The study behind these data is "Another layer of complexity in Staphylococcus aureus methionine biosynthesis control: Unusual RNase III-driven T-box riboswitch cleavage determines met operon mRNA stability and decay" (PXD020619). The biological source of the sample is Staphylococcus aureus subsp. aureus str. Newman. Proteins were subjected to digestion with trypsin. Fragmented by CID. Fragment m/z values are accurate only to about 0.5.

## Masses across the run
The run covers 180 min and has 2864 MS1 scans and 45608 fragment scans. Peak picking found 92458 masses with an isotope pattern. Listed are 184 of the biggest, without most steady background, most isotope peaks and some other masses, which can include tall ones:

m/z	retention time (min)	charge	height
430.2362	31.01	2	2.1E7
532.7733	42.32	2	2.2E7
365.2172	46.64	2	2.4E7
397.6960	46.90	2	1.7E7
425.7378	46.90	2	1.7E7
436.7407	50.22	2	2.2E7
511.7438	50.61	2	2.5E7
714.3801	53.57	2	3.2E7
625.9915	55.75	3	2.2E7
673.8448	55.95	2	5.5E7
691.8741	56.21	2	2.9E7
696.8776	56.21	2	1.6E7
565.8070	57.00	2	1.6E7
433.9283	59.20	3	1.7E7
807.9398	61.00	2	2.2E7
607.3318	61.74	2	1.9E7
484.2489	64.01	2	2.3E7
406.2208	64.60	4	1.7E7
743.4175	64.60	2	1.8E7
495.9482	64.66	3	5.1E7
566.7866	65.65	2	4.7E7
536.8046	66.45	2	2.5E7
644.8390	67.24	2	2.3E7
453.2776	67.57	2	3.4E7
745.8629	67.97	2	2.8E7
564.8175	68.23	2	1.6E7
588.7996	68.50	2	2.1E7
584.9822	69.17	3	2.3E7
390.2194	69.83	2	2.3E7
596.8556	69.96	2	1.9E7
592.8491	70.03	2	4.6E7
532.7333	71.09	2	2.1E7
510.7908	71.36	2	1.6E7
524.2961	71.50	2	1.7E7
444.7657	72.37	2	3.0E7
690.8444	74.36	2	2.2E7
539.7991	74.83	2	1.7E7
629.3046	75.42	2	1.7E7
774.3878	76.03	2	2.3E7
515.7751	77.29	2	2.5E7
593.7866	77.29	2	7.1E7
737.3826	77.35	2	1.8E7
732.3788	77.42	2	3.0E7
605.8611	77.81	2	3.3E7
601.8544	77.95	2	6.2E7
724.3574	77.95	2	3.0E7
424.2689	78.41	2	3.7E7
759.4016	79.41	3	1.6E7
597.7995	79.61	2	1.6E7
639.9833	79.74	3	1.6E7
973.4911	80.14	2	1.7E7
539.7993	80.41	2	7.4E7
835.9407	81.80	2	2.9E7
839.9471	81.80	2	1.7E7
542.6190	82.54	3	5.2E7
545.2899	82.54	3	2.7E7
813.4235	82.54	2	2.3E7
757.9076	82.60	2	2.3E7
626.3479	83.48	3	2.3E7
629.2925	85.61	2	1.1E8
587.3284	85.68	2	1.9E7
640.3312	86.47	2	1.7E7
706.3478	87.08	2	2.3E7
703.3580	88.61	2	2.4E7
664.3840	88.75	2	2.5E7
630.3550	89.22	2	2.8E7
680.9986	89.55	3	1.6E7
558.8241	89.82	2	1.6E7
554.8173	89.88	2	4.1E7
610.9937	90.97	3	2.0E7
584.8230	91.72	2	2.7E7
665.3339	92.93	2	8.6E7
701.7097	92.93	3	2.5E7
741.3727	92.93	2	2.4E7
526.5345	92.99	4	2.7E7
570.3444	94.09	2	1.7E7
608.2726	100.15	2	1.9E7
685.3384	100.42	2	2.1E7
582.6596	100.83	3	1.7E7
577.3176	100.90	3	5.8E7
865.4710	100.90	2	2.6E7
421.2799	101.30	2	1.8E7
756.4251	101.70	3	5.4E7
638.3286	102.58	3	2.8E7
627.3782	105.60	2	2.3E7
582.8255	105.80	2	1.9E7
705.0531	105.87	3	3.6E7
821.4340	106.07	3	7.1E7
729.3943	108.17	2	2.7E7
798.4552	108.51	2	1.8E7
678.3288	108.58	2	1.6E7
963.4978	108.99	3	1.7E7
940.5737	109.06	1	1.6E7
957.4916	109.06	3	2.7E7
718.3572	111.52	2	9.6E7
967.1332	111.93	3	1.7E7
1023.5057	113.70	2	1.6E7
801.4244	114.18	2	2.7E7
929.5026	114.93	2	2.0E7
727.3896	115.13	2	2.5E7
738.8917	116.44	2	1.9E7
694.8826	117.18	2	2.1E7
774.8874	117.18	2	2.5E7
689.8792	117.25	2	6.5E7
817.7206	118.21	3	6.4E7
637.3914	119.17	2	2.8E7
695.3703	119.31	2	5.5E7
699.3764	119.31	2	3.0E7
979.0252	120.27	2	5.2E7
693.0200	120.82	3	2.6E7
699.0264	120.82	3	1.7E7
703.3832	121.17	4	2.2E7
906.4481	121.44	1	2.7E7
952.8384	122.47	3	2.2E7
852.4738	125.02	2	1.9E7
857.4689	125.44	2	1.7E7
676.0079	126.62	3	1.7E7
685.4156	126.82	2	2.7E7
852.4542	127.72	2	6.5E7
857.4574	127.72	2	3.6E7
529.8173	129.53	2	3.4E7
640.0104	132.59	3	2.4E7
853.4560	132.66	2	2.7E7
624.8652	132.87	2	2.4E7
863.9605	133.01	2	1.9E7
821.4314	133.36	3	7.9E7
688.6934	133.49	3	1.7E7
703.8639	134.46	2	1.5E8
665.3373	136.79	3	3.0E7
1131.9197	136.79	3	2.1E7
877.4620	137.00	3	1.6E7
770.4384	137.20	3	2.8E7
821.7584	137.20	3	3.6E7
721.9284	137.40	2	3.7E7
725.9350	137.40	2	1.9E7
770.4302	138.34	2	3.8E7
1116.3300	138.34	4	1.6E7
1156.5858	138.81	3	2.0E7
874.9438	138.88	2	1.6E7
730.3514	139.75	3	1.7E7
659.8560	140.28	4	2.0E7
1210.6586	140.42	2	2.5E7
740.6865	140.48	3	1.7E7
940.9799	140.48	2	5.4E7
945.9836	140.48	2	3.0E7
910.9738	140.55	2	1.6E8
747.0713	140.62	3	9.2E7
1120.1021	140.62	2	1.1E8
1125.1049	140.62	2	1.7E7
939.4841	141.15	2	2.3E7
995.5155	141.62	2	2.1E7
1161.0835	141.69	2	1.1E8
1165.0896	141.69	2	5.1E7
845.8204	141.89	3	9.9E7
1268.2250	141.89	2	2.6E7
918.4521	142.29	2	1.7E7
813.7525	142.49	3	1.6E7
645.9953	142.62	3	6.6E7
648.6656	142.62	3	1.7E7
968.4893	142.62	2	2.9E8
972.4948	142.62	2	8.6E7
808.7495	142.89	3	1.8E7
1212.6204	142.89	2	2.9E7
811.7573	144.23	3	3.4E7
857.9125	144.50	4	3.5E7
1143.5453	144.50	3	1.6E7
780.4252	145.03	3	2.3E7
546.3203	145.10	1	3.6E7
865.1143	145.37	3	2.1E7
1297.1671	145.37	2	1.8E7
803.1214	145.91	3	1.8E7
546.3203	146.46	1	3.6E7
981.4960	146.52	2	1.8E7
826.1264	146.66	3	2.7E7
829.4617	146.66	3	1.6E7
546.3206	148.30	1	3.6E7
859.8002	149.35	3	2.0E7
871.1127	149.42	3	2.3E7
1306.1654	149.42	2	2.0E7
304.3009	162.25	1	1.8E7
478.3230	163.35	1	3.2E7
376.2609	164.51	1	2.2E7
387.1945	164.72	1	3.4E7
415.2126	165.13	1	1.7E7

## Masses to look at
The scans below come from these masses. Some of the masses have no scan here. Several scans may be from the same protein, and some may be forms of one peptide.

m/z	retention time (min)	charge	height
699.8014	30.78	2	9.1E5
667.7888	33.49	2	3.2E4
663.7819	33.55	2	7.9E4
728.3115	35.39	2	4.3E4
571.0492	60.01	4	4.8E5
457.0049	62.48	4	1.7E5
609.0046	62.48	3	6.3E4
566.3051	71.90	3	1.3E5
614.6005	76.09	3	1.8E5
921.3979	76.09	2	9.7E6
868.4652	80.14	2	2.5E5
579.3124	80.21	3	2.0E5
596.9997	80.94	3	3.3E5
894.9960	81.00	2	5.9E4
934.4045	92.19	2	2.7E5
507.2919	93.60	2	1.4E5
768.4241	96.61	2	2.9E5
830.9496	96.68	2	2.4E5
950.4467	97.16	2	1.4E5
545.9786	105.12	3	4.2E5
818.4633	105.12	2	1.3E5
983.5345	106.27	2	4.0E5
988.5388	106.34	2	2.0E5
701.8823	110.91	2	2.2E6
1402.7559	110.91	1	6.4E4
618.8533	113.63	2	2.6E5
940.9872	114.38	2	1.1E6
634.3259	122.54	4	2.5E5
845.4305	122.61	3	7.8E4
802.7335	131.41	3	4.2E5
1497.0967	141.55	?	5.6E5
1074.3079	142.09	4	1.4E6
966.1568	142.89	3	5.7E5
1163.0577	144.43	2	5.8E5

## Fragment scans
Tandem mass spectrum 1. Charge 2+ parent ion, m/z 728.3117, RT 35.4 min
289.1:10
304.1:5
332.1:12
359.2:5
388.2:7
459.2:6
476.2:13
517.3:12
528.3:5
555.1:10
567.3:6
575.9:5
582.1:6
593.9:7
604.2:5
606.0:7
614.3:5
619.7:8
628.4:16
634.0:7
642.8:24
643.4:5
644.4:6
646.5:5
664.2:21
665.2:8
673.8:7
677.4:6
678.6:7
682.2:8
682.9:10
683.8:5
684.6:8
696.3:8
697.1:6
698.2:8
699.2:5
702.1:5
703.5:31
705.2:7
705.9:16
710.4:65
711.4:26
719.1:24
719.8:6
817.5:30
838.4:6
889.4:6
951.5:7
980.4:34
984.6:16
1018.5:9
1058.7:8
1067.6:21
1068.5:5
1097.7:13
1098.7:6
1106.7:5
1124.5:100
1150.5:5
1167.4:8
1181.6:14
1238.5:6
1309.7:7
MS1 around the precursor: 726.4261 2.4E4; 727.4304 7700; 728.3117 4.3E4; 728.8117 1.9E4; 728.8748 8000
Putative peptide: [+57.0215]-NC[+57.0215]GSYNGEEVAAK (prob. 85%)
Assignments: y11 (1124.5) | y9 (980.4) | y7 (703.5) | y8 (817.5) | y12++ (642.8) | y10 (1067.6) | y6-H2O (628.4) | b4 (476.2) | b2 (332.1) | y5 (517.3) | y3 (289.1) | b10 (1167.4) | y4 (388.2) | b12 (1309.7) | b4-NH3 (459.2) | b11 (1238.5) | a2 (304.1) | y6 (646.5) | b10-NH3 (1150.5)

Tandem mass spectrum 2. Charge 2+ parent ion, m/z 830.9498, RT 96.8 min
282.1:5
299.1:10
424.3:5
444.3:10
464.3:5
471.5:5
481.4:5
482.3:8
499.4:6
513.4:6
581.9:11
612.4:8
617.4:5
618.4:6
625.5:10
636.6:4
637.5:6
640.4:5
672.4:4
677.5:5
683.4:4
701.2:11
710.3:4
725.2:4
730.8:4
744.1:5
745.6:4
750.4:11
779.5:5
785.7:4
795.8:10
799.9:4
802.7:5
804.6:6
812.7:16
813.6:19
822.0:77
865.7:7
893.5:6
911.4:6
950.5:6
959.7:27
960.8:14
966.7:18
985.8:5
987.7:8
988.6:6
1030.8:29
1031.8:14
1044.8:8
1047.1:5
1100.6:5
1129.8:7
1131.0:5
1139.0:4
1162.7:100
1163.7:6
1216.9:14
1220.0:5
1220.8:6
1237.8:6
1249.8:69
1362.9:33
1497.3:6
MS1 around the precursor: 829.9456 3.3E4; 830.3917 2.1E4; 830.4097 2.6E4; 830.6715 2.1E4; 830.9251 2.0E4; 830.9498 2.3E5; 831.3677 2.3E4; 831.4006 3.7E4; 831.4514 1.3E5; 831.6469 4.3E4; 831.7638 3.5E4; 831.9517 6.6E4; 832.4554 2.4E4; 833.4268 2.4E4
Putative peptide: QGIISPVTDLNVNYK (prob. 99%)
Assignments: y10 (1162.7) | parent-H2O++ (822.0) | y11 (1249.8) | y12 (1362.9) | y8 (966.7) | y6 (750.4) | y10++ (581.9) | b3 (299.1) | y11++ (625.5) | b5-NH3 (482.3) | y7 (865.7) | b9-H2O (893.5) | b5 (499.4) | b12-NH3 (1220.8) | b9 (911.4) | y5 (637.5) | y10 isotope (1163.7) | b12 (1237.8) | b5-H2O (481.4) | y3 (424.3) | a5 (471.5) | b7-H2O (677.5) | b8-NH3 (779.5) | b3-NH3 (282.1)

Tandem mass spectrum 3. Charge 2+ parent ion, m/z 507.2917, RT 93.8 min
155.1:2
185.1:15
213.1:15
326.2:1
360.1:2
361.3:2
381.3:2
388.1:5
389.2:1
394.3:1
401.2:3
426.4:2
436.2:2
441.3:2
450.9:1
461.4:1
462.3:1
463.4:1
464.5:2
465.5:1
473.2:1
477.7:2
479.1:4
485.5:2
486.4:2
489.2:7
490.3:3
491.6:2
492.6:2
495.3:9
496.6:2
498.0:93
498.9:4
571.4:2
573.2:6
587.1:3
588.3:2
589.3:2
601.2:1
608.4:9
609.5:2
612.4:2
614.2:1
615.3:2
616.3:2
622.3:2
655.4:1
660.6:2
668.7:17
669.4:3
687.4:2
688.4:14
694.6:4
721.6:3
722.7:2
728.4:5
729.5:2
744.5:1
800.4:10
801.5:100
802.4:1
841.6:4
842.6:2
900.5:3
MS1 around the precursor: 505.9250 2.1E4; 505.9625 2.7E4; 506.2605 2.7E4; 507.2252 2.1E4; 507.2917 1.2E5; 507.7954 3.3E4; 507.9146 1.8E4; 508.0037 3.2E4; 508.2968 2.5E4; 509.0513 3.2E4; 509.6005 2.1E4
Putative peptide: IVIDFGVDK[+8.0142] (prob. 99%)
Assignments: y7 (801.5) | parent-H2O++ (498.0) | b2 (213.1) | a2 (185.1) | y6 (688.4) | y5 (573.2) | b8-H2O (841.6) | y7++ (401.2) | y8 (900.5) | b4 (441.3) | b8-H2O isotope (842.6) | y7 isotope (802.4)

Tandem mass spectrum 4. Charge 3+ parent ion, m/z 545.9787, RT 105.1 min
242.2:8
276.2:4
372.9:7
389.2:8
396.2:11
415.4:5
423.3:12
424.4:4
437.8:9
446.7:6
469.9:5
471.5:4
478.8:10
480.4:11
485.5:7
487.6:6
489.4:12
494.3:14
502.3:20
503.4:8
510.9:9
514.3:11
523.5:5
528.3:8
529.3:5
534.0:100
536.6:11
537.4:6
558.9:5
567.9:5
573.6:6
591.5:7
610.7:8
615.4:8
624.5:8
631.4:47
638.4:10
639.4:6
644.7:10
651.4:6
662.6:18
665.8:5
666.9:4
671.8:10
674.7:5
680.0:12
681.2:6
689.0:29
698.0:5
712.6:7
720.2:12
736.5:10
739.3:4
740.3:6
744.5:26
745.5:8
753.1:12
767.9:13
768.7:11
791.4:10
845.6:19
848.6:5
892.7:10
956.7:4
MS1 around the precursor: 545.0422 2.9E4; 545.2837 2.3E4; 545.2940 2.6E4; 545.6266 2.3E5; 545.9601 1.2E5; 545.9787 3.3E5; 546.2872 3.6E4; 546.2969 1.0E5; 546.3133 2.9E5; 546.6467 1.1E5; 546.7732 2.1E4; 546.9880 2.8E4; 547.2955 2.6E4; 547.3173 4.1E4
Putative peptide: LKTFTAETLELLEK (prob. 99%)
Assignments: y5 (631.4) | y12-H2O++ (689.0) | y6 (744.5) | y4 (502.3) | y7 (845.6) | b6 (662.6) | y7++ (423.3) | y13-H2O++ (753.1) | b7++ (396.2) | y11-H2O++ (638.4) | b7 (791.4) | b13-H2O++ (736.5) | b8 (892.7) | b8-H2O++ (437.8) | y3 (389.2) | b2 (242.2) | b11++ (624.5) | b5 (591.5) | b10++ (567.9) | y9++ (523.5) | y12++ (698.0) | y2 (276.2)

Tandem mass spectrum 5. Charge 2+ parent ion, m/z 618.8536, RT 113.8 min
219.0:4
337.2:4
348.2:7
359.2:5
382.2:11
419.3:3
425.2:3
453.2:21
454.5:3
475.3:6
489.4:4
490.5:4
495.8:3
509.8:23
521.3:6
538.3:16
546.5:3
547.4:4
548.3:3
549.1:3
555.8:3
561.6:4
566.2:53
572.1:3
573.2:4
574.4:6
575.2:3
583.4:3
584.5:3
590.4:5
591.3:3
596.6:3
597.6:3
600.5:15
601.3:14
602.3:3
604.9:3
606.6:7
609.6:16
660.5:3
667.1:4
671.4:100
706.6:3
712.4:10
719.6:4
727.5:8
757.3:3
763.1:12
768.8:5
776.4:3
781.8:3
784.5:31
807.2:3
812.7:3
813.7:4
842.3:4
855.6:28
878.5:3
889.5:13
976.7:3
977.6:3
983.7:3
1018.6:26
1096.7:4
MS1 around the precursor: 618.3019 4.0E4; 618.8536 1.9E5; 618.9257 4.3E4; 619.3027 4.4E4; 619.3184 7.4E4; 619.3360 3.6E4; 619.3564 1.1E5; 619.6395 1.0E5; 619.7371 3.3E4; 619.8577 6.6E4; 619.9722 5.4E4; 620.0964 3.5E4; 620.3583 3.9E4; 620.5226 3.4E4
Putative peptide: AFYALPLLSNK (prob. 99%)
Assignments: y6 (671.4) | b5 (566.2) | y7 (784.5) | y8 (855.6) | y9 (1018.6) | y9++ (509.8) | b4 (453.2) | parent-H2O++ (609.6) | a5 (538.3) | b8 (889.5) | b3 (382.2) | y3 (348.2) | y5 (574.4) | b2 (219.0) | y10++ (583.4) | b9 (976.7) | b7 (776.4) | a4 (425.2)

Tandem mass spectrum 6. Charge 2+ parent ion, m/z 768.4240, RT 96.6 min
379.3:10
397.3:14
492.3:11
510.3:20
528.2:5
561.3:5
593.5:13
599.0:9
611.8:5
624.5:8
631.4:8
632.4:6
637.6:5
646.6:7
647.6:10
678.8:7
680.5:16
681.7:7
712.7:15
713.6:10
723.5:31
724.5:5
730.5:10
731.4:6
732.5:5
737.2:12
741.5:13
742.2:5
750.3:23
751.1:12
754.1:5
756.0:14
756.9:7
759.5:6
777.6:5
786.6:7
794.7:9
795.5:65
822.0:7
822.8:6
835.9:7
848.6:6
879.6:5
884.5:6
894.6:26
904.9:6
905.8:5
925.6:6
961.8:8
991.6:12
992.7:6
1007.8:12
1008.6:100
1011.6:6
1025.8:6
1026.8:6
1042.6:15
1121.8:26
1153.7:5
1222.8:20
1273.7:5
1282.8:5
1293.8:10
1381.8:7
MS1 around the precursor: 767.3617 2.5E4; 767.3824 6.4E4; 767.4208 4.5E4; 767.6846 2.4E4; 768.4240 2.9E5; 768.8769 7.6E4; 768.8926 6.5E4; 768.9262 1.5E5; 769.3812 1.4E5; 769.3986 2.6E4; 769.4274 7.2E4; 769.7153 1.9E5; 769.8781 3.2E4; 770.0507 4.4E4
Putative peptide: ELATINVDSPIEVK[+8.0142] (prob. 99%)
Assignments: y9 (1008.6) | y7 (795.5) | b7-H2O (723.5) | y10 (1121.8) | y8 (894.6) | y11 (1222.8) | b5-H2O (510.3) | y6 (680.5) | b4-H2O (397.3) | y5 (593.5) | b7 (741.5) | y9-NH3 (991.6) | y12 (1293.8) | y12++ (647.6) | b6-H2O (624.5) | b13 (1381.8) | y9-NH3 isotope (992.7) | parent-H2O++ (759.5) | b9-H2O (925.6) | b5 (528.2) | b12 (1282.8) | y7-H2O (777.6) | b11 (1153.7)

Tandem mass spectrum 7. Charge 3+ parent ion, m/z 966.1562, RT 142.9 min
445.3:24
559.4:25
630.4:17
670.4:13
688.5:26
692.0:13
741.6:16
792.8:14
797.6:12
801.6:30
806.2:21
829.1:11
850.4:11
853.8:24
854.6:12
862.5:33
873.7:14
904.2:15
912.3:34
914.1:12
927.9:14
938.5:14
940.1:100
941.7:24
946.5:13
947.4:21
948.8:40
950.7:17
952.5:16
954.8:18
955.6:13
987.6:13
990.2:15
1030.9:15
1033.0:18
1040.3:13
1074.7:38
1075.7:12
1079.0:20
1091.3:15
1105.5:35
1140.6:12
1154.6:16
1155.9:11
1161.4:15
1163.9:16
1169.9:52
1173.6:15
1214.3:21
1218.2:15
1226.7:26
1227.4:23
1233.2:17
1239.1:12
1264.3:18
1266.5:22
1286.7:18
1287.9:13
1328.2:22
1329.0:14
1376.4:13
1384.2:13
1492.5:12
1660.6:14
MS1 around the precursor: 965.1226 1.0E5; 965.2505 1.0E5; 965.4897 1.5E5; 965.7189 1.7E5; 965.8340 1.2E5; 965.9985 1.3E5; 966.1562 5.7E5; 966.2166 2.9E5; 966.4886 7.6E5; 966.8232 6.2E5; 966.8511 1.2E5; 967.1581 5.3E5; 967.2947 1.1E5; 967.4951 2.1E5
Putative peptide: HIVINADDINNYVELVSWLENPNSK (prob. 90%)
Assignments: b20++ (1169.9) | y9 (1074.7) | b19++ (1105.5) | b16++ (912.3) | b15++ (862.5) | y7 (801.6) | b21++ (1226.7) | y6 (688.5) | y5 (559.4) | y4 (445.3) | b22-H2O++ (1266.5) | b14++ (806.2) | y11 (1286.7) | b6-H2O (630.4) | b13++ (741.6) | y10 (1173.6) | b17-H2O++ (946.5) | b12++ (692.0) | y6-H2O (670.4) | y8 (987.6) | y9 isotope (1075.7)

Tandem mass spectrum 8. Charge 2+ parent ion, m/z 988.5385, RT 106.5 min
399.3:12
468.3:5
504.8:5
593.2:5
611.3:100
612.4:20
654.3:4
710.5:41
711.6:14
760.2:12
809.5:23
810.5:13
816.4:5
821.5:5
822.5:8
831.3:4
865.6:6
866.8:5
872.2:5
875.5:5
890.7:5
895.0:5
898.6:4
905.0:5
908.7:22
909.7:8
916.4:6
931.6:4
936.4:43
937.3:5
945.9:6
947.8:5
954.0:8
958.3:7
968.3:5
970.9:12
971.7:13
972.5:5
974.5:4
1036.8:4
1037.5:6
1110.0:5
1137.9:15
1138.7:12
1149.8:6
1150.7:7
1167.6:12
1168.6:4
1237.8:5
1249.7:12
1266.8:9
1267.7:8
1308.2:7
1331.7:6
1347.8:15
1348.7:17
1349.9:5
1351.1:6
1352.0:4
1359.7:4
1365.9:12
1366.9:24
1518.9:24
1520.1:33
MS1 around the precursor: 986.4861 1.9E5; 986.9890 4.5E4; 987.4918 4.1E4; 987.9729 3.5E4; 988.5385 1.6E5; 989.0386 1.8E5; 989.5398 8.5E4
Putative peptide: EQSLPANVTQVVVPDTLR[+10.0083] (prob. 99%)
Assignments: y5 (611.3) | y6 (710.5) | y14 (1518.9) | y7 (809.5) | y8 (908.7) | y5 isotope (612.4) | b13-NH3 (1348.7) | y10 (1137.9) | b13-H2O (1347.8) | y6 isotope (711.6) | y7 isotope (810.5) | b13 (1365.9) | b11 (1167.6) | y3 (399.3) | y14++ (760.2) | y10 isotope (1138.7) | b12-NH3 (1249.7) | b12 (1266.8) | b8-NH3 (822.5) | y8 isotope (909.7) | b12 isotope (1267.7) | b11-NH3 (1150.7) | b11-H2O (1149.8) | b13-NH3 isotope (1349.9) | b8-H2O (821.5) | y8-H2O (890.7) | y9 (1036.8) | b11 isotope (1168.6)

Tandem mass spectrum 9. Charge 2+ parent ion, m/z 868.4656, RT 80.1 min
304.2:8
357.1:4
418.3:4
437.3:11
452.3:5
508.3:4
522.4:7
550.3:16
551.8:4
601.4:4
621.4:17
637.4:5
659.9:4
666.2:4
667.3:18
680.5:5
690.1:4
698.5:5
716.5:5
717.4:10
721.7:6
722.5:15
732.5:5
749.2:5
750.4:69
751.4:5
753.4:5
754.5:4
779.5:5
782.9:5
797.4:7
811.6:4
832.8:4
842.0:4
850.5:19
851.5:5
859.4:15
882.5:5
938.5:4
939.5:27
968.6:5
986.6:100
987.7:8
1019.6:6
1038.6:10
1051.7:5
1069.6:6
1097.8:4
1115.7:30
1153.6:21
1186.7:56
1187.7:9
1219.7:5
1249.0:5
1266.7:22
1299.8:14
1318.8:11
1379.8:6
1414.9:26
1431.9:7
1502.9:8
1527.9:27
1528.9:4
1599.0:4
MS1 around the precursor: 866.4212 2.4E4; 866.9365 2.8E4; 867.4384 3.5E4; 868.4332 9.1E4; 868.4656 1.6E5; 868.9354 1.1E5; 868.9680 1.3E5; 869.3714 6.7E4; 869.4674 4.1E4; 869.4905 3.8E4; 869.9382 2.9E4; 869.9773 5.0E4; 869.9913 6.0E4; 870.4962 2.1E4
Putative peptide: HAIDIAEPGDTVVLASK (prob. 99%)
Assignments: y10 (986.6) | b7 (750.4) | y12 (1186.7) | y11 (1115.7) | y15 (1527.9) | y14 (1414.9) | b6 (621.4) | b5 (550.3) | a7 (722.5) | parent-H2O++ (859.4) | y13 (1299.8) | b13 (1318.8) | b4 (437.3) | y7 (717.4) | y12 isotope (1187.7) | y10 isotope (987.7) | b15 (1502.9) | b3-H2O (304.2) | b14 (1431.9) | a5 (522.4) | b10 (1019.6) | b7-H2O (732.5) | y10-H2O (968.6) | b7 isotope (751.4) | b12 (1219.7) | y11-H2O (1097.8) | y4 (418.3) | y16 (1599.0) | y15 isotope (1528.9)

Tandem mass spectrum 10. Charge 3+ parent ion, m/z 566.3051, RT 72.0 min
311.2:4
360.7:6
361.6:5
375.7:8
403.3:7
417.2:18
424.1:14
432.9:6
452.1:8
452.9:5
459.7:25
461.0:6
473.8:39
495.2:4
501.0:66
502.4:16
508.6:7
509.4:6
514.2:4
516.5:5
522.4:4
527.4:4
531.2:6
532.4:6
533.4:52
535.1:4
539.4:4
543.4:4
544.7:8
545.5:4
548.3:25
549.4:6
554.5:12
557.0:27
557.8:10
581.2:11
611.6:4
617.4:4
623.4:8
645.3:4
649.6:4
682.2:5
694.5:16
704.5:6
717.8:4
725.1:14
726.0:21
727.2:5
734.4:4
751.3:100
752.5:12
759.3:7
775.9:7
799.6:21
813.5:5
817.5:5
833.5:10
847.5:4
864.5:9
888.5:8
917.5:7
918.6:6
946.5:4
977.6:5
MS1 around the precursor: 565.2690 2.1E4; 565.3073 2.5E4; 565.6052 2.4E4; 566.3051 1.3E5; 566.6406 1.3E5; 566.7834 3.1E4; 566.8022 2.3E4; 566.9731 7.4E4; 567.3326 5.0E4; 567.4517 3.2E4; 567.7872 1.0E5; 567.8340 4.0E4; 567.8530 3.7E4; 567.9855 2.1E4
Putative peptide: VPHRDDLIGLEAAYK (prob. 99%)
Assignments: y7 or y13++ (751.3) | y13+++ (501.0) | y14+++ (533.4) | b8++ (473.8) | y14++ (799.6) | b7++ (417.2) | b9++ (502.4) | y6 or b13++ (694.5) | y5 (581.2) | b7 (833.5) | y8 (864.5) | y4 (452.1) | y9 (977.6) | b8 (946.5)

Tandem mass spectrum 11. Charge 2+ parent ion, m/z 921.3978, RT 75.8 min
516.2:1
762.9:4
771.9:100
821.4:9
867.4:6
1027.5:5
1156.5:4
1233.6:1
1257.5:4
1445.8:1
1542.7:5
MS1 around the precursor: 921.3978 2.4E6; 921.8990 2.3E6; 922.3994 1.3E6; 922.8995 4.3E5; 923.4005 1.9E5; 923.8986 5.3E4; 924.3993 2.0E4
Putative peptide: ISVPGMTEC[+57.0215]PNC[+57.0215]GEYK (prob. 90%)
Assignments: y13++ (771.9) | y14++ (821.4) | y7 (867.4) | y8 (1027.5) | y13 (1542.7) | y10 (1257.5) | y13-H2O++ (762.9) | y9 (1156.5) | y12 (1445.8)

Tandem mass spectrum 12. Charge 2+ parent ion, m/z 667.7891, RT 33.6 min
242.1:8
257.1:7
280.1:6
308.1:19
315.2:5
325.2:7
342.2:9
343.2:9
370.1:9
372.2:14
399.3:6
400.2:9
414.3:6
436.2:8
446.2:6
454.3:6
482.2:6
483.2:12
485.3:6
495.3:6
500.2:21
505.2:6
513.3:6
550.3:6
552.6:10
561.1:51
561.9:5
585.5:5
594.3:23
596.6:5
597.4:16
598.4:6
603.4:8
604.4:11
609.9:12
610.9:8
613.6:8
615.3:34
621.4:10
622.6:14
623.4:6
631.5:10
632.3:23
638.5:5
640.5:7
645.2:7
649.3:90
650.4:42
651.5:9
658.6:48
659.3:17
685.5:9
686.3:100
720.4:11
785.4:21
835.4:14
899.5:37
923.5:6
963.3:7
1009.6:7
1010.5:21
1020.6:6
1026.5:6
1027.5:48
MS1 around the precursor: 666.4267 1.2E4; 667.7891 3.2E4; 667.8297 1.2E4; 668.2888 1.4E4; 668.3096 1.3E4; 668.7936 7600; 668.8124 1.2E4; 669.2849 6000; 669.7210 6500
Putative peptide: FC[+57.0215]QNVADQGC[+57.0215]K[+8.0142] (prob. 99%)
Assignments: y6 (686.3) | b5 (649.3) | parent-H2O++ (658.6) | y9 (1027.5) | b5 isotope (650.4) | y8 (899.5) | y5 (615.3) | b5-NH3 (632.3) | y10++ (594.3) | y4 (500.2) | y9-NH3 (1010.5) | y7 (785.4) | b2 (308.1) | b7 (835.4) | y3 (372.2) | y4-NH3 (483.2) | b6 (720.4) | b3 (436.2) | b8 (963.3) | b4 (550.3) | a2 (280.1) | y4-H2O (482.2) | b9 (1020.6) | y2 (315.2)

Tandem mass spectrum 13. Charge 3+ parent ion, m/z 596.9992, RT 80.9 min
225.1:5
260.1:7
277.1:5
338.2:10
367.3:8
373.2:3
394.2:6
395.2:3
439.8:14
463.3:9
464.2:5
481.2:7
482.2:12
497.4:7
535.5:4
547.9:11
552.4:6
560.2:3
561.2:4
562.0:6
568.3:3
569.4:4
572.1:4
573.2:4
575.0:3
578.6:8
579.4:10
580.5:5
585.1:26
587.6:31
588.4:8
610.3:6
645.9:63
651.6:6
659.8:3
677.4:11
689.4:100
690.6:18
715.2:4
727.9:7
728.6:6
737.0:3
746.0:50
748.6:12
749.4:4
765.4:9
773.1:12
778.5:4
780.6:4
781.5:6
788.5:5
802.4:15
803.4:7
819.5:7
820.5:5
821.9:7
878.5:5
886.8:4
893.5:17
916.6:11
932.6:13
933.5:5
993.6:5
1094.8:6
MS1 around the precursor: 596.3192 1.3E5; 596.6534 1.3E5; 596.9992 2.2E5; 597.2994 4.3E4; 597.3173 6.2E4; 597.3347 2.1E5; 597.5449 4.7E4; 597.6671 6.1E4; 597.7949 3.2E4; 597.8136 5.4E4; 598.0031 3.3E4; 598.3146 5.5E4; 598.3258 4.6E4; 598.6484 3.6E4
Compared with scan 2, this peptide measures about 128.09 Da heavier. Moved by the same mass: scan 2's y3 to 552.4 (y4 here), y5 to 765.4 (y6 here), y6 to 878.5 (y7 here), y7 to 993.6 (y8 here), y8 to 1094.8 (y9 here).
Putative peptide: QGIISPVTDLNVNYKK (prob. 99%)
Assignments: y12++ (689.4) | y11++ (645.9) | y13++ (746.0) | b9-H2O (893.5) | y14++ (802.4) | y7++ (439.8) | b5-NH3 (482.2) | b7-H2O (677.4) | y9++ (547.9) | b6-NH3 (579.4) | y6 (765.4) | b5-H2O (481.2) | y8++ (497.4) | y9 (1094.8) | y4 (552.4) | y5 (651.6) | b4-H2O (394.2) | y7 (878.5) | y8 (993.6) | b6-NH3 isotope (580.5) | b8-H2O (778.5)

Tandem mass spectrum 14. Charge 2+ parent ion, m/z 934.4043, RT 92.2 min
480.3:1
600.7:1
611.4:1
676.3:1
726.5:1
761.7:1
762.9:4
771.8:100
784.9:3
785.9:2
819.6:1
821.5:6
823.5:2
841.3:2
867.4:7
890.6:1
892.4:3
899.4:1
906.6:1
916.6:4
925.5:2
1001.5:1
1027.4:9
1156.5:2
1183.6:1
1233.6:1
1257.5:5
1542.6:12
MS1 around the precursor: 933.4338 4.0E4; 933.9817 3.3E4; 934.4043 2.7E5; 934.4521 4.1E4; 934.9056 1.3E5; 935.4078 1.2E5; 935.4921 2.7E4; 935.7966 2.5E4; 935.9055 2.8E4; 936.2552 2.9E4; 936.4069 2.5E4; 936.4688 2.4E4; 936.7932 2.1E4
Putative peptide: [+26.0157]-ISVPGMTEC[+57.0215]PNC[+57.0215]GEYK (prob. 40%)
Assignments: y13++ (771.8) | y13 (1542.6) | y8 (1027.4) | y7 (867.4) | y14++ (821.5) | y10 (1257.5) | y13-H2O++ (762.9) | y9 (1156.5) | b8-H2O (823.5) | b5 (480.3) | b9 (1001.5) | b6 (611.4)

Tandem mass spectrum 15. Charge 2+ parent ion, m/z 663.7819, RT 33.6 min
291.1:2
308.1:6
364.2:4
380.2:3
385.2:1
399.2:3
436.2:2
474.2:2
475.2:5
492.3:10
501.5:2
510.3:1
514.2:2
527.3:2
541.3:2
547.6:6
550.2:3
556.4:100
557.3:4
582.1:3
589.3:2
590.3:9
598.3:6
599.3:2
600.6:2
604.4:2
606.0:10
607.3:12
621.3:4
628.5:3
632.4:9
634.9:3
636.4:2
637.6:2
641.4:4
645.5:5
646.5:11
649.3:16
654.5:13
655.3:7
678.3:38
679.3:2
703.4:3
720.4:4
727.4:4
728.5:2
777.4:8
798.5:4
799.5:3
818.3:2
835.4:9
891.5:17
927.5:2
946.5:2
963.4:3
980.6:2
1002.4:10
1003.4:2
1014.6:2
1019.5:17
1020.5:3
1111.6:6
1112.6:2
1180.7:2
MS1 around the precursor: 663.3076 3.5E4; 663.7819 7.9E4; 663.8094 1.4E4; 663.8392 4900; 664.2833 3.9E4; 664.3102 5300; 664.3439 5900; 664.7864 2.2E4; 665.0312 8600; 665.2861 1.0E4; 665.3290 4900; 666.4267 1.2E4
Compared with scan 12, the neutral mass is about 8.01 Da lighter. Recurring here: scan 12's b2, b3, b4, b5, b6, b7, b8 and b9. Moved by the same mass: that scan's y3 to 364.2, y4 to 492.3, y5 to 607.3, y6 to 678.3, y7 to 777.4.
Putative peptide: FC[+57.0215]QNVADQGC[+57.0215]K (prob. 99%)
Assignments: y6 (678.3) | y9 (1019.5) | y8 (891.5) | b5 (649.3) | parent-H2O++ (654.5) | y5 (607.3) | y4 (492.3) | b9-H2O or y9-NH3 (1002.4) | b7 (835.4) | y10++ or y5-NH3 (590.3) | b5-NH3 (632.4) | y7 (777.4) | b2 (308.1) | y4-NH3 (475.2) | y3 (364.2) | a5 (621.3) | b6 (720.4) | b4 (550.2) | b8 (963.4) | b6-NH3 (703.4) | b9 (1020.5) | b7-NH3 (818.3) | y4-H2O (474.2) | b3 (436.2) | y6 isotope (679.3) | y5-H2O (589.3)

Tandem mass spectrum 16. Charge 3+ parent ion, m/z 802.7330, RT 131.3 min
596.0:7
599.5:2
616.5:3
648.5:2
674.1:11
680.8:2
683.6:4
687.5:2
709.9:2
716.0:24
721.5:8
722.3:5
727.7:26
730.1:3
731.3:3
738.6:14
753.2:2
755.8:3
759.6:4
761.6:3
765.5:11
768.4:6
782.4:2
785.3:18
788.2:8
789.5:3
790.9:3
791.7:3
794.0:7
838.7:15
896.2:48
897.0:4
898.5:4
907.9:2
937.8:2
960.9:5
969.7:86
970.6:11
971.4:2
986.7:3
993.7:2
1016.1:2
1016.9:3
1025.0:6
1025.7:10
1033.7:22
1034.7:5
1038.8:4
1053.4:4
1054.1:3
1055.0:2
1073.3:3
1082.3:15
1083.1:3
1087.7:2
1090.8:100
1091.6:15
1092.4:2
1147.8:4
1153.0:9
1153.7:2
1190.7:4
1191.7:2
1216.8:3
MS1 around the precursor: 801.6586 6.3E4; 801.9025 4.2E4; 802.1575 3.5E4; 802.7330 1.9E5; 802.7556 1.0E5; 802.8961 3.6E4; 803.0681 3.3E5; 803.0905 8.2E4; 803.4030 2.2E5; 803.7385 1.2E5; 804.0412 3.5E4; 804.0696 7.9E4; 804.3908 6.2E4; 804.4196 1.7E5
Putative peptide: LLNQFDTVEGVYEHLDEISGK (prob. 99%)
Assignments: y19++ (1090.8) | y17++ (969.7) | y16++ (896.2) | y19+++ (727.7) | y18++ (1033.7) | y15++ (838.7) | y13++ (738.6) | y12++ (674.1) | y14++ (788.2) | y8 (898.5) | b6 (731.3)

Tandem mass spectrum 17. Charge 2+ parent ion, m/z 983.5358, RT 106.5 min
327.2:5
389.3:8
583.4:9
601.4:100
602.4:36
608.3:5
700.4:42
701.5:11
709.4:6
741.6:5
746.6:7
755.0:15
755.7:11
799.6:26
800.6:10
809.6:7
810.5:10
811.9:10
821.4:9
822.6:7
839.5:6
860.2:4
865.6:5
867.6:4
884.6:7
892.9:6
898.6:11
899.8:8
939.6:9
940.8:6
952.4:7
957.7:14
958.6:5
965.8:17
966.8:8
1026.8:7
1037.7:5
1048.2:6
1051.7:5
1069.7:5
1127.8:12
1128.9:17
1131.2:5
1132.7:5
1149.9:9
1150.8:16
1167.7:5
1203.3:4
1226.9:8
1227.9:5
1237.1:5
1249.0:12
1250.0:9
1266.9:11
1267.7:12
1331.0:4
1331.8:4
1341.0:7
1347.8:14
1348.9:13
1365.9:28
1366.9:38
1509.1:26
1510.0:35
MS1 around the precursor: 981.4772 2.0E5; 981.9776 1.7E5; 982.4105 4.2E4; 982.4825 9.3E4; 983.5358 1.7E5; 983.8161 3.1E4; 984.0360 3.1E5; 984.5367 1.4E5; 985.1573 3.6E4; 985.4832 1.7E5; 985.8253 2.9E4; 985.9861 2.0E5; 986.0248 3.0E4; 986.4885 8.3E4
Relative to scan 8, the neutral mass is about 10.01 Da lighter. Shared peaks include that scan's b11, b12 and b13. Shifted by that mass: scan 8's y3 to 389.3, y5 to 601.4, y6 to 700.4, y7 to 799.6, y8 to 898.6.
Putative peptide: EQSLPANVTQVVVPDTLR (prob. 99%)
Assignments: y5 (601.4) | y6 (700.4) | y5 isotope (602.4) | b13 (1365.9) | y14 (1509.1) | y7 (799.6) | y14++ (755.0) | b13-H2O (1347.8) | b13-H2O isotope (1348.9) | y10 (1127.8) | y8 (898.6) | y6 isotope (701.5) | b12 (1266.9) | y15++ (811.9) | y7 isotope (800.6) | b8-H2O (821.4) | y5-H2O (583.4) | y11 (1226.9) | y3 (389.3) | y9 (1026.8) | b8 (839.5) | b11 (1167.7) | b3-H2O (327.2) | b10-NH3 (1051.7) | y11 isotope (1227.9) | b6-H2O (608.3)

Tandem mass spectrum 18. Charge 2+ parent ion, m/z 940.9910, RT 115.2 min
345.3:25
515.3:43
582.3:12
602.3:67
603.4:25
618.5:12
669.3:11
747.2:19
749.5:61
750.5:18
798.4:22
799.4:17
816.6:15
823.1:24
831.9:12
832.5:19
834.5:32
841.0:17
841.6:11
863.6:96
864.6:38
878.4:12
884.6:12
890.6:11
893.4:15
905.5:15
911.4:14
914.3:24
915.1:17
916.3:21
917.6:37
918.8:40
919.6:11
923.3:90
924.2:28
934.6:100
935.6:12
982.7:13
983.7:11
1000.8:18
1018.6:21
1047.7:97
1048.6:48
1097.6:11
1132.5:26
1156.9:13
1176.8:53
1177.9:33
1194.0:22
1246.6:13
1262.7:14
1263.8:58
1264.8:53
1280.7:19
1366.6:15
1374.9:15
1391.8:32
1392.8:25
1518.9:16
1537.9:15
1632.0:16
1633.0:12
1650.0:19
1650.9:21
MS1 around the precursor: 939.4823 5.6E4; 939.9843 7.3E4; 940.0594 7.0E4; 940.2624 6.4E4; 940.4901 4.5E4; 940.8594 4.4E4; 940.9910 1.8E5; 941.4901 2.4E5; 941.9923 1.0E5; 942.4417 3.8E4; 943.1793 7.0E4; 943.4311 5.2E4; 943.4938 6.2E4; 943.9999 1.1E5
Putative peptide: ISTSTQSEIANFSGLLGR (prob. 99%)
Assignments: y9 (934.6) | y10 (1047.7) | y8 (863.6) | y6 (602.3) | y7 (749.5) | y12 (1263.8) | y12 isotope (1264.8) | y11 (1176.8) | y10 isotope (1048.6) | y5 (515.3) | y8 isotope (864.6) | y11 isotope (1177.9) | b8 (834.5) | y13 (1391.8) | b11 (1132.5) | y13 isotope (1392.8) | y3 (345.3) | y6 isotope (603.4) | b10 (1018.6) | b16 isotope (1650.9) | b16 (1650.0) | y14++ (747.2) | y7 isotope (750.5) | y16++ (841.0) | b15-H2O (1518.9) | b16-H2O (1632.0) | b13 (1366.6) | b12-NH3 (1262.7) | b16-H2O isotope (1633.0) | y9 isotope (935.6) | b6 (618.5) | y17++ (884.6)

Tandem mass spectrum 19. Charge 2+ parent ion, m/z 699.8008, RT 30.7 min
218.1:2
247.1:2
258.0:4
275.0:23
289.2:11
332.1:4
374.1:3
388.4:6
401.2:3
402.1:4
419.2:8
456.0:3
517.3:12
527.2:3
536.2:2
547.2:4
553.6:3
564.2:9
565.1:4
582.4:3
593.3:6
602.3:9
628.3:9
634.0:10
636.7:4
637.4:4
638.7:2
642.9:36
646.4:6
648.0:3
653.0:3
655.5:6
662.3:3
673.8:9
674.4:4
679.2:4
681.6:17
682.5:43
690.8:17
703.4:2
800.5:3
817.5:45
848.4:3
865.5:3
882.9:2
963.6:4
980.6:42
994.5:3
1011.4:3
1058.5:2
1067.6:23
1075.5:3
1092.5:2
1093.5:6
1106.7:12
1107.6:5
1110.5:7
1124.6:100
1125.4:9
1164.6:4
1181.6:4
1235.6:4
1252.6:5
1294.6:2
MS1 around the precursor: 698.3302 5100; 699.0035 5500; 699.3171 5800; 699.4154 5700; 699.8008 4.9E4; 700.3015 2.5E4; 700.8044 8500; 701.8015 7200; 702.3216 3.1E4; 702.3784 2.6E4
Against scan 1, this peptide measures about 57.02 Da lighter. Shared peaks include that scan's y5, y6, y7, y8, y9, y10, y11 and y12++. Moved by the same mass: scan 1's b2 to 275.0, b4 to 419.2, b10 to 1110.5, b11 to 1181.6, b12 to 1252.6.
Putative peptide: NC[+57.0215]GSYNGEEVAAK (prob. 99%)
Assignments: y11 (1124.6) | y8 (817.5) | y9 (980.6) | y12++ (642.9) | y10 (1067.6) | b2 (275.0) | parent-H2O++ (690.8) | y5 (517.3) | y3 (289.2) | y12-H2O++ (634.0) | b5-H2O (564.2) | b4 (419.2) | b10 (1110.5) | y6 (646.4) | y4 (388.4) | b10-NH3 (1093.5) | b12 (1252.6) | b3 (332.1) | y9-NH3 (963.6) | b12-NH3 (1235.6) | b6-NH3 (679.2) | b4-NH3 (402.1) | b5-H2O isotope (565.1) | b11 (1181.6) | b4-H2O (401.2) | y8-NH3 (800.5) | b9 (1011.4) | b10-H2O (1092.5) | a2 (247.1) | y7 (703.4) | y2 (218.1)

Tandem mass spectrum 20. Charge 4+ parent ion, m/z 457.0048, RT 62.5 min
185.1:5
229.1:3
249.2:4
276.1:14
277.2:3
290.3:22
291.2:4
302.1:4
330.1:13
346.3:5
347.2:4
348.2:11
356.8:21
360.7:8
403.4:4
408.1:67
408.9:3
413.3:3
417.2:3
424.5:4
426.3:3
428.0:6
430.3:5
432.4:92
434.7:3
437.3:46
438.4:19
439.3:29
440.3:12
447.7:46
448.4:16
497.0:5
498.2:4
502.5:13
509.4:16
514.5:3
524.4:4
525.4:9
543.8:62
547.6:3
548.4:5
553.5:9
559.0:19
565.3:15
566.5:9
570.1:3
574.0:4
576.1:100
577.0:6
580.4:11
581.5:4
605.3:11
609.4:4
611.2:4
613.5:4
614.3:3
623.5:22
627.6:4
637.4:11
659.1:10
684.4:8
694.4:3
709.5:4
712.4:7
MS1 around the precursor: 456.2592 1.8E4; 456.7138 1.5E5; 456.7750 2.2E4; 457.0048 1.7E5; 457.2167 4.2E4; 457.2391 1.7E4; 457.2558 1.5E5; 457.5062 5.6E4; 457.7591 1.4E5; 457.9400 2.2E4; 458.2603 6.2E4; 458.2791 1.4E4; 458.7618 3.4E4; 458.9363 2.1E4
Compared with scan 10, this peptide measures about 128.10 Da heavier. Shared peaks include that scan's b9++. Shifted by that mass, divided by the ion's charge: scan 10's y4 to 580.4 (y5 here), y5 to 709.5 (y6 here), y13+++ to 543.8 (y14+++ here), y14+++ to 576.1 (y15+++ here).
Putative peptide: VPHRDDLIGLEAAYKK (prob. 99%)
Assignments: y15+++ (576.1) | y11+++ (408.1) | y14+++ (543.8) | b11++ (623.5) | b10++ (559.0) | y4 (509.4) | b9++ (502.5) | b5 (605.3) | y5 (580.4) | b12++ (659.1) | y10++ (553.5) | b6++ (360.7) | y9++ (497.0) | y6 (709.5) | y5 isotope (581.5)

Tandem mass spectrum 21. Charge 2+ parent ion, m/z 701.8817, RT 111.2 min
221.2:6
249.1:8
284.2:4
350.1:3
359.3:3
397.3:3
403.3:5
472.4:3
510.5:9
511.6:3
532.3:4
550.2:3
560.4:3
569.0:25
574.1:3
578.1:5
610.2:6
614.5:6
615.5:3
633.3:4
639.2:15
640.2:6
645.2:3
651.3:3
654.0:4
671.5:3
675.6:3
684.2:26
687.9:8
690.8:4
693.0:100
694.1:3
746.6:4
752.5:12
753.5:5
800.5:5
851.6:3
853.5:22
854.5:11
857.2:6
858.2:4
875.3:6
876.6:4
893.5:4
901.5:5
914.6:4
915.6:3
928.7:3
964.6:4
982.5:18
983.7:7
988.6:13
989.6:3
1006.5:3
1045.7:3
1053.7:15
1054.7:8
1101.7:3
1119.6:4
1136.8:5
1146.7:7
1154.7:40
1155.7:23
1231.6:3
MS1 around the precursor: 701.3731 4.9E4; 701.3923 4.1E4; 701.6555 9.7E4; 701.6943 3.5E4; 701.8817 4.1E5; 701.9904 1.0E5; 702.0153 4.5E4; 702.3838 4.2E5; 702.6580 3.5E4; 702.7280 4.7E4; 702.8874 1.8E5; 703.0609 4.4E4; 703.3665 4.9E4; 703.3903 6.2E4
Putative peptide: TFTAETLELLEK[+8.0142] (prob. 99%)
Assignments: parent-H2O++ (693.0) | y10 (1154.7) | y10-H2O++ (569.0) | y10 isotope (1155.7) | y7 (853.5) | y8 (982.5) | y9 (1053.7) | y5 (639.2) | b9-H2O (988.6) | y6 (752.5) | y7 isotope (854.5) | y4 (510.5) | b2 (249.1) | y9 isotope (1054.7) | y8 isotope (983.7) | a2 (221.2) | y5 isotope (640.2) | b4-H2O (403.3) | y6 isotope (753.5) | b5-H2O (532.3) | b6-H2O (633.3) | y2 (284.2) | b8 (893.5) | b10 (1119.6) | y8-H2O (964.6) | b5 (550.2) | b10-H2O (1101.7) | b3 (350.1) | b6 (651.3) | b9-H2O isotope (989.6) | b9 (1006.5) | y3 (397.3) | y4 isotope (511.6)

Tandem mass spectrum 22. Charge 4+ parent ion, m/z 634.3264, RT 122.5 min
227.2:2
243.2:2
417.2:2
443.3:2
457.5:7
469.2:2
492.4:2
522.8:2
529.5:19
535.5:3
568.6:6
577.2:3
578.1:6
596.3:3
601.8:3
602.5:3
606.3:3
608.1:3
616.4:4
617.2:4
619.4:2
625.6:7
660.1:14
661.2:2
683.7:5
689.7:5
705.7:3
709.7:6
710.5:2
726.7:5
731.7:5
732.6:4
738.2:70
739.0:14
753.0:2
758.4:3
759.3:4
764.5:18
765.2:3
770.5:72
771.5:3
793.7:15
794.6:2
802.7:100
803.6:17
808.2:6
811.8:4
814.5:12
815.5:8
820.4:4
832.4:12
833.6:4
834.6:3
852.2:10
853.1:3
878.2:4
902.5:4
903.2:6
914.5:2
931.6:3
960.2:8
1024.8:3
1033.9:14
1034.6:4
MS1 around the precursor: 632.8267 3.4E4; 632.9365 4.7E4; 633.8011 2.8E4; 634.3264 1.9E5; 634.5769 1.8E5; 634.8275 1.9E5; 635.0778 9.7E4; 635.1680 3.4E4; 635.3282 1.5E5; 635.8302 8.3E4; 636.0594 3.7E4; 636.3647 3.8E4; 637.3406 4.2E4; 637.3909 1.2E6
Against scan 16, the neutral mass is about 128.10 Da heavier. Shifted by that mass, divided by the ion's charge: that scan's y12++ to 738.2 (y13++ here), y13++ to 802.7 (y14++ here), y14++ to 852.2 (y15++ here), y15++ to 902.5 (y16++ here), y16++ to 960.2 (y17++ here).
Putative peptide: LLNQFDTVEGVYEHLDEISGKK (prob. 99%)
Assignments: y14++ (802.7) | y20+++ (770.5) | y13++ (738.2) | y14-H2O+++ (529.5) | y14-H2O++ or y14-NH3++ (793.7) | y11++ (660.1) | y18++ (1033.9) | b14-H2O++ or b7-H2O (814.5) | b7 (832.4) | y15++ (852.2) | y17++ (960.2) | b7 isotope (833.6) | b5 (616.4) | y16++ (902.5) | y7-H2O (758.4) | b8 (931.6) | b4 (469.2) | b2 (227.2)

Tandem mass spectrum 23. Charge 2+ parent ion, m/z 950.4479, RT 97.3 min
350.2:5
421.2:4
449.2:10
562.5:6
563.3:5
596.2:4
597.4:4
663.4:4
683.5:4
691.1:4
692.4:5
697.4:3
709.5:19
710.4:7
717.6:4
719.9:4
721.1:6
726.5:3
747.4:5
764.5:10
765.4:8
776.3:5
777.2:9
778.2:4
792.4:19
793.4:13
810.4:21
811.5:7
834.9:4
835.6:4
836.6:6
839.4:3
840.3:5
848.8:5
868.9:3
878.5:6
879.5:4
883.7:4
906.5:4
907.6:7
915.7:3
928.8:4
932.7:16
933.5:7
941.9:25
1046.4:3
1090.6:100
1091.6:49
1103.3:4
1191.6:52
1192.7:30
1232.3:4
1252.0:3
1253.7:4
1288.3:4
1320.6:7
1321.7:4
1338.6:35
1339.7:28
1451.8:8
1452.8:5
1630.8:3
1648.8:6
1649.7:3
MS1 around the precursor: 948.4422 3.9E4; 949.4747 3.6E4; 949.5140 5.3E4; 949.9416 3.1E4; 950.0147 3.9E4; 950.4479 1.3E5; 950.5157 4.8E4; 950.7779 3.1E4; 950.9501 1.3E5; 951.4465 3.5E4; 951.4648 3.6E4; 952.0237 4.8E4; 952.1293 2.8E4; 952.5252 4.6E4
Putative peptide: ADYVIFTPDNPANDDPK[+8.0142] (prob. 99%)
Assignments: y10 (1090.6) | y11 (1191.6) | y10 isotope (1091.6) | y12 (1338.6) | y11 isotope (1192.7) | y12 isotope (1339.7) | b7 (810.4) | b6 (709.5) | b7-H2O (792.4) | b4 (449.2) | y7 (764.5) | y13 (1451.8) | b8 (907.6) | b7 isotope (811.5) | y12-H2O (1320.6) | b6 isotope (710.4) | b15 (1648.8) | b5 (562.5) | y8 (878.5) | y13 isotope (1452.8) | y7-NH3 (747.4) | a4 (421.2) | b15 isotope (1649.7) | b15-H2O (1630.8) | y13++ (726.5)

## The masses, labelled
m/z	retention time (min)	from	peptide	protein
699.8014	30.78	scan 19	NC[+57.0215]GSYNGEEVAAK	rpmF
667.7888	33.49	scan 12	FC[+57.0215]QNVADQGC[+57.0215]K[+8.0142]	murE
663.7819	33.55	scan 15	FC[+57.0215]QNVADQGC[+57.0215]K	murE
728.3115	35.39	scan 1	[+57.0215]-NC[+57.0215]GSYNGEEVAAK	rpmF
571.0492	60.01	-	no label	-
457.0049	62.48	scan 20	VPHRDDLIGLEAAYKK	murE
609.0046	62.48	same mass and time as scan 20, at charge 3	VPHRDDLIGLEAAYKK	murE
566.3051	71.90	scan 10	VPHRDDLIGLEAAYK	murE
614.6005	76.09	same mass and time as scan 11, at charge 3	ISVPGMTEC[+57.0215]PNC[+57.0215]GEYK	rpmF
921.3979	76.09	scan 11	ISVPGMTEC[+57.0215]PNC[+57.0215]GEYK	rpmF
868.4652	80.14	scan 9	HAIDIAEPGDTVVLASK	murE
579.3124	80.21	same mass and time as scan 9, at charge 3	HAIDIAEPGDTVVLASK	murE
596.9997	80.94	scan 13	QGIISPVTDLNVNYKK	4-hydroxybenzoyl-CoA thioesterase (A0A0H3KG99)
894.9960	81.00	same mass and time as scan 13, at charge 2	QGIISPVTDLNVNYKK	4-hydroxybenzoyl-CoA thioesterase (A0A0H3KG99)
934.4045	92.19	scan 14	[+26.0157]-ISVPGMTEC[+57.0215]PNC[+57.0215]GEYK (only a guess)	rpmF, if the peptide is right
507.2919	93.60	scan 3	IVIDFGVDK[+8.0142]	Zinc-containing alcohol dehydrogenase superfamily protein (A0A0H3KA68)
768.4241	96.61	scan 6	ELATINVDSPIEVK[+8.0142]	polA
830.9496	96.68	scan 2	QGIISPVTDLNVNYK	4-hydroxybenzoyl-CoA thioesterase (A0A0H3KG99)
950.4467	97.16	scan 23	ADYVIFTPDNPANDDPK[+8.0142]	murE
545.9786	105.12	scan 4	LKTFTAETLELLEK	Uncharacterized protein (W8U6A7)
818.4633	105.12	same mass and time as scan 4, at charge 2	LKTFTAETLELLEK	Uncharacterized protein (W8U6A7)
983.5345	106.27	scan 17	EQSLPANVTQVVVPDTLR	murE
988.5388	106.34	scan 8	EQSLPANVTQVVVPDTLR[+10.0083]	murE
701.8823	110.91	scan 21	TFTAETLELLEK[+8.0142]	Uncharacterized protein (W8U6A7)
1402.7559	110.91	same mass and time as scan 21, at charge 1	TFTAETLELLEK[+8.0142]	Uncharacterized protein (W8U6A7)
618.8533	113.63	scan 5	AFYALPLLSNK	polA
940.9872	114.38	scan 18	ISTSTQSEIANFSGLLGR	ABC transporter ATP-binding protein (A0A0H3KEV4)
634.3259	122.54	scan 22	LLNQFDTVEGVYEHLDEISGKK	polA
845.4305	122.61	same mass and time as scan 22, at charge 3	LLNQFDTVEGVYEHLDEISGKK	polA
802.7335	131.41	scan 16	LLNQFDTVEGVYEHLDEISGK	polA
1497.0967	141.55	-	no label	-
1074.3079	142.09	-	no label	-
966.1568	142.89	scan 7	HIVINADDINNYVELVSWLENPNSK	polA
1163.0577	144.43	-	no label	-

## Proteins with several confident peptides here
- Scans 1, 11 and 19: 2 peptides of Large ribosomal subunit protein bL32 (rpmF, A6QFY1). These scans cover residues 22-37 and 45-57 of its 57 residues. Scan 14 may belong here too.
- Scans 2 and 13: 2 peptides of 4-hydroxybenzoyl-CoA thioesterase (NWMN_1264, A0A0H3KG99). These scans cover residues 51-66 of its 155 residues.
- Scans 4 and 21: 2 peptides of Uncharacterized protein (ACR79_02820, W8U6A7). These scans cover residues 6-19 of its 65 residues.
- Scans 5, 6, 7, 16 and 22: 5 peptides of DNA polymerase I (polA, A0A0H3K8Y7). These scans cover residues 16-26, 204-225, 242-255 and 344-368 of its 876 residues.
- Scans 8, 9, 10, 12, 15, 17, 20 and 23: 6 peptides of UDP-N-acetylmuramoyl-L-alanyl-D-glutamate--L-lysine ligase (murE, P65479). These scans cover residues 52-62, 69-86, 398-414, 441-457 and 471-486 of its 494 residues.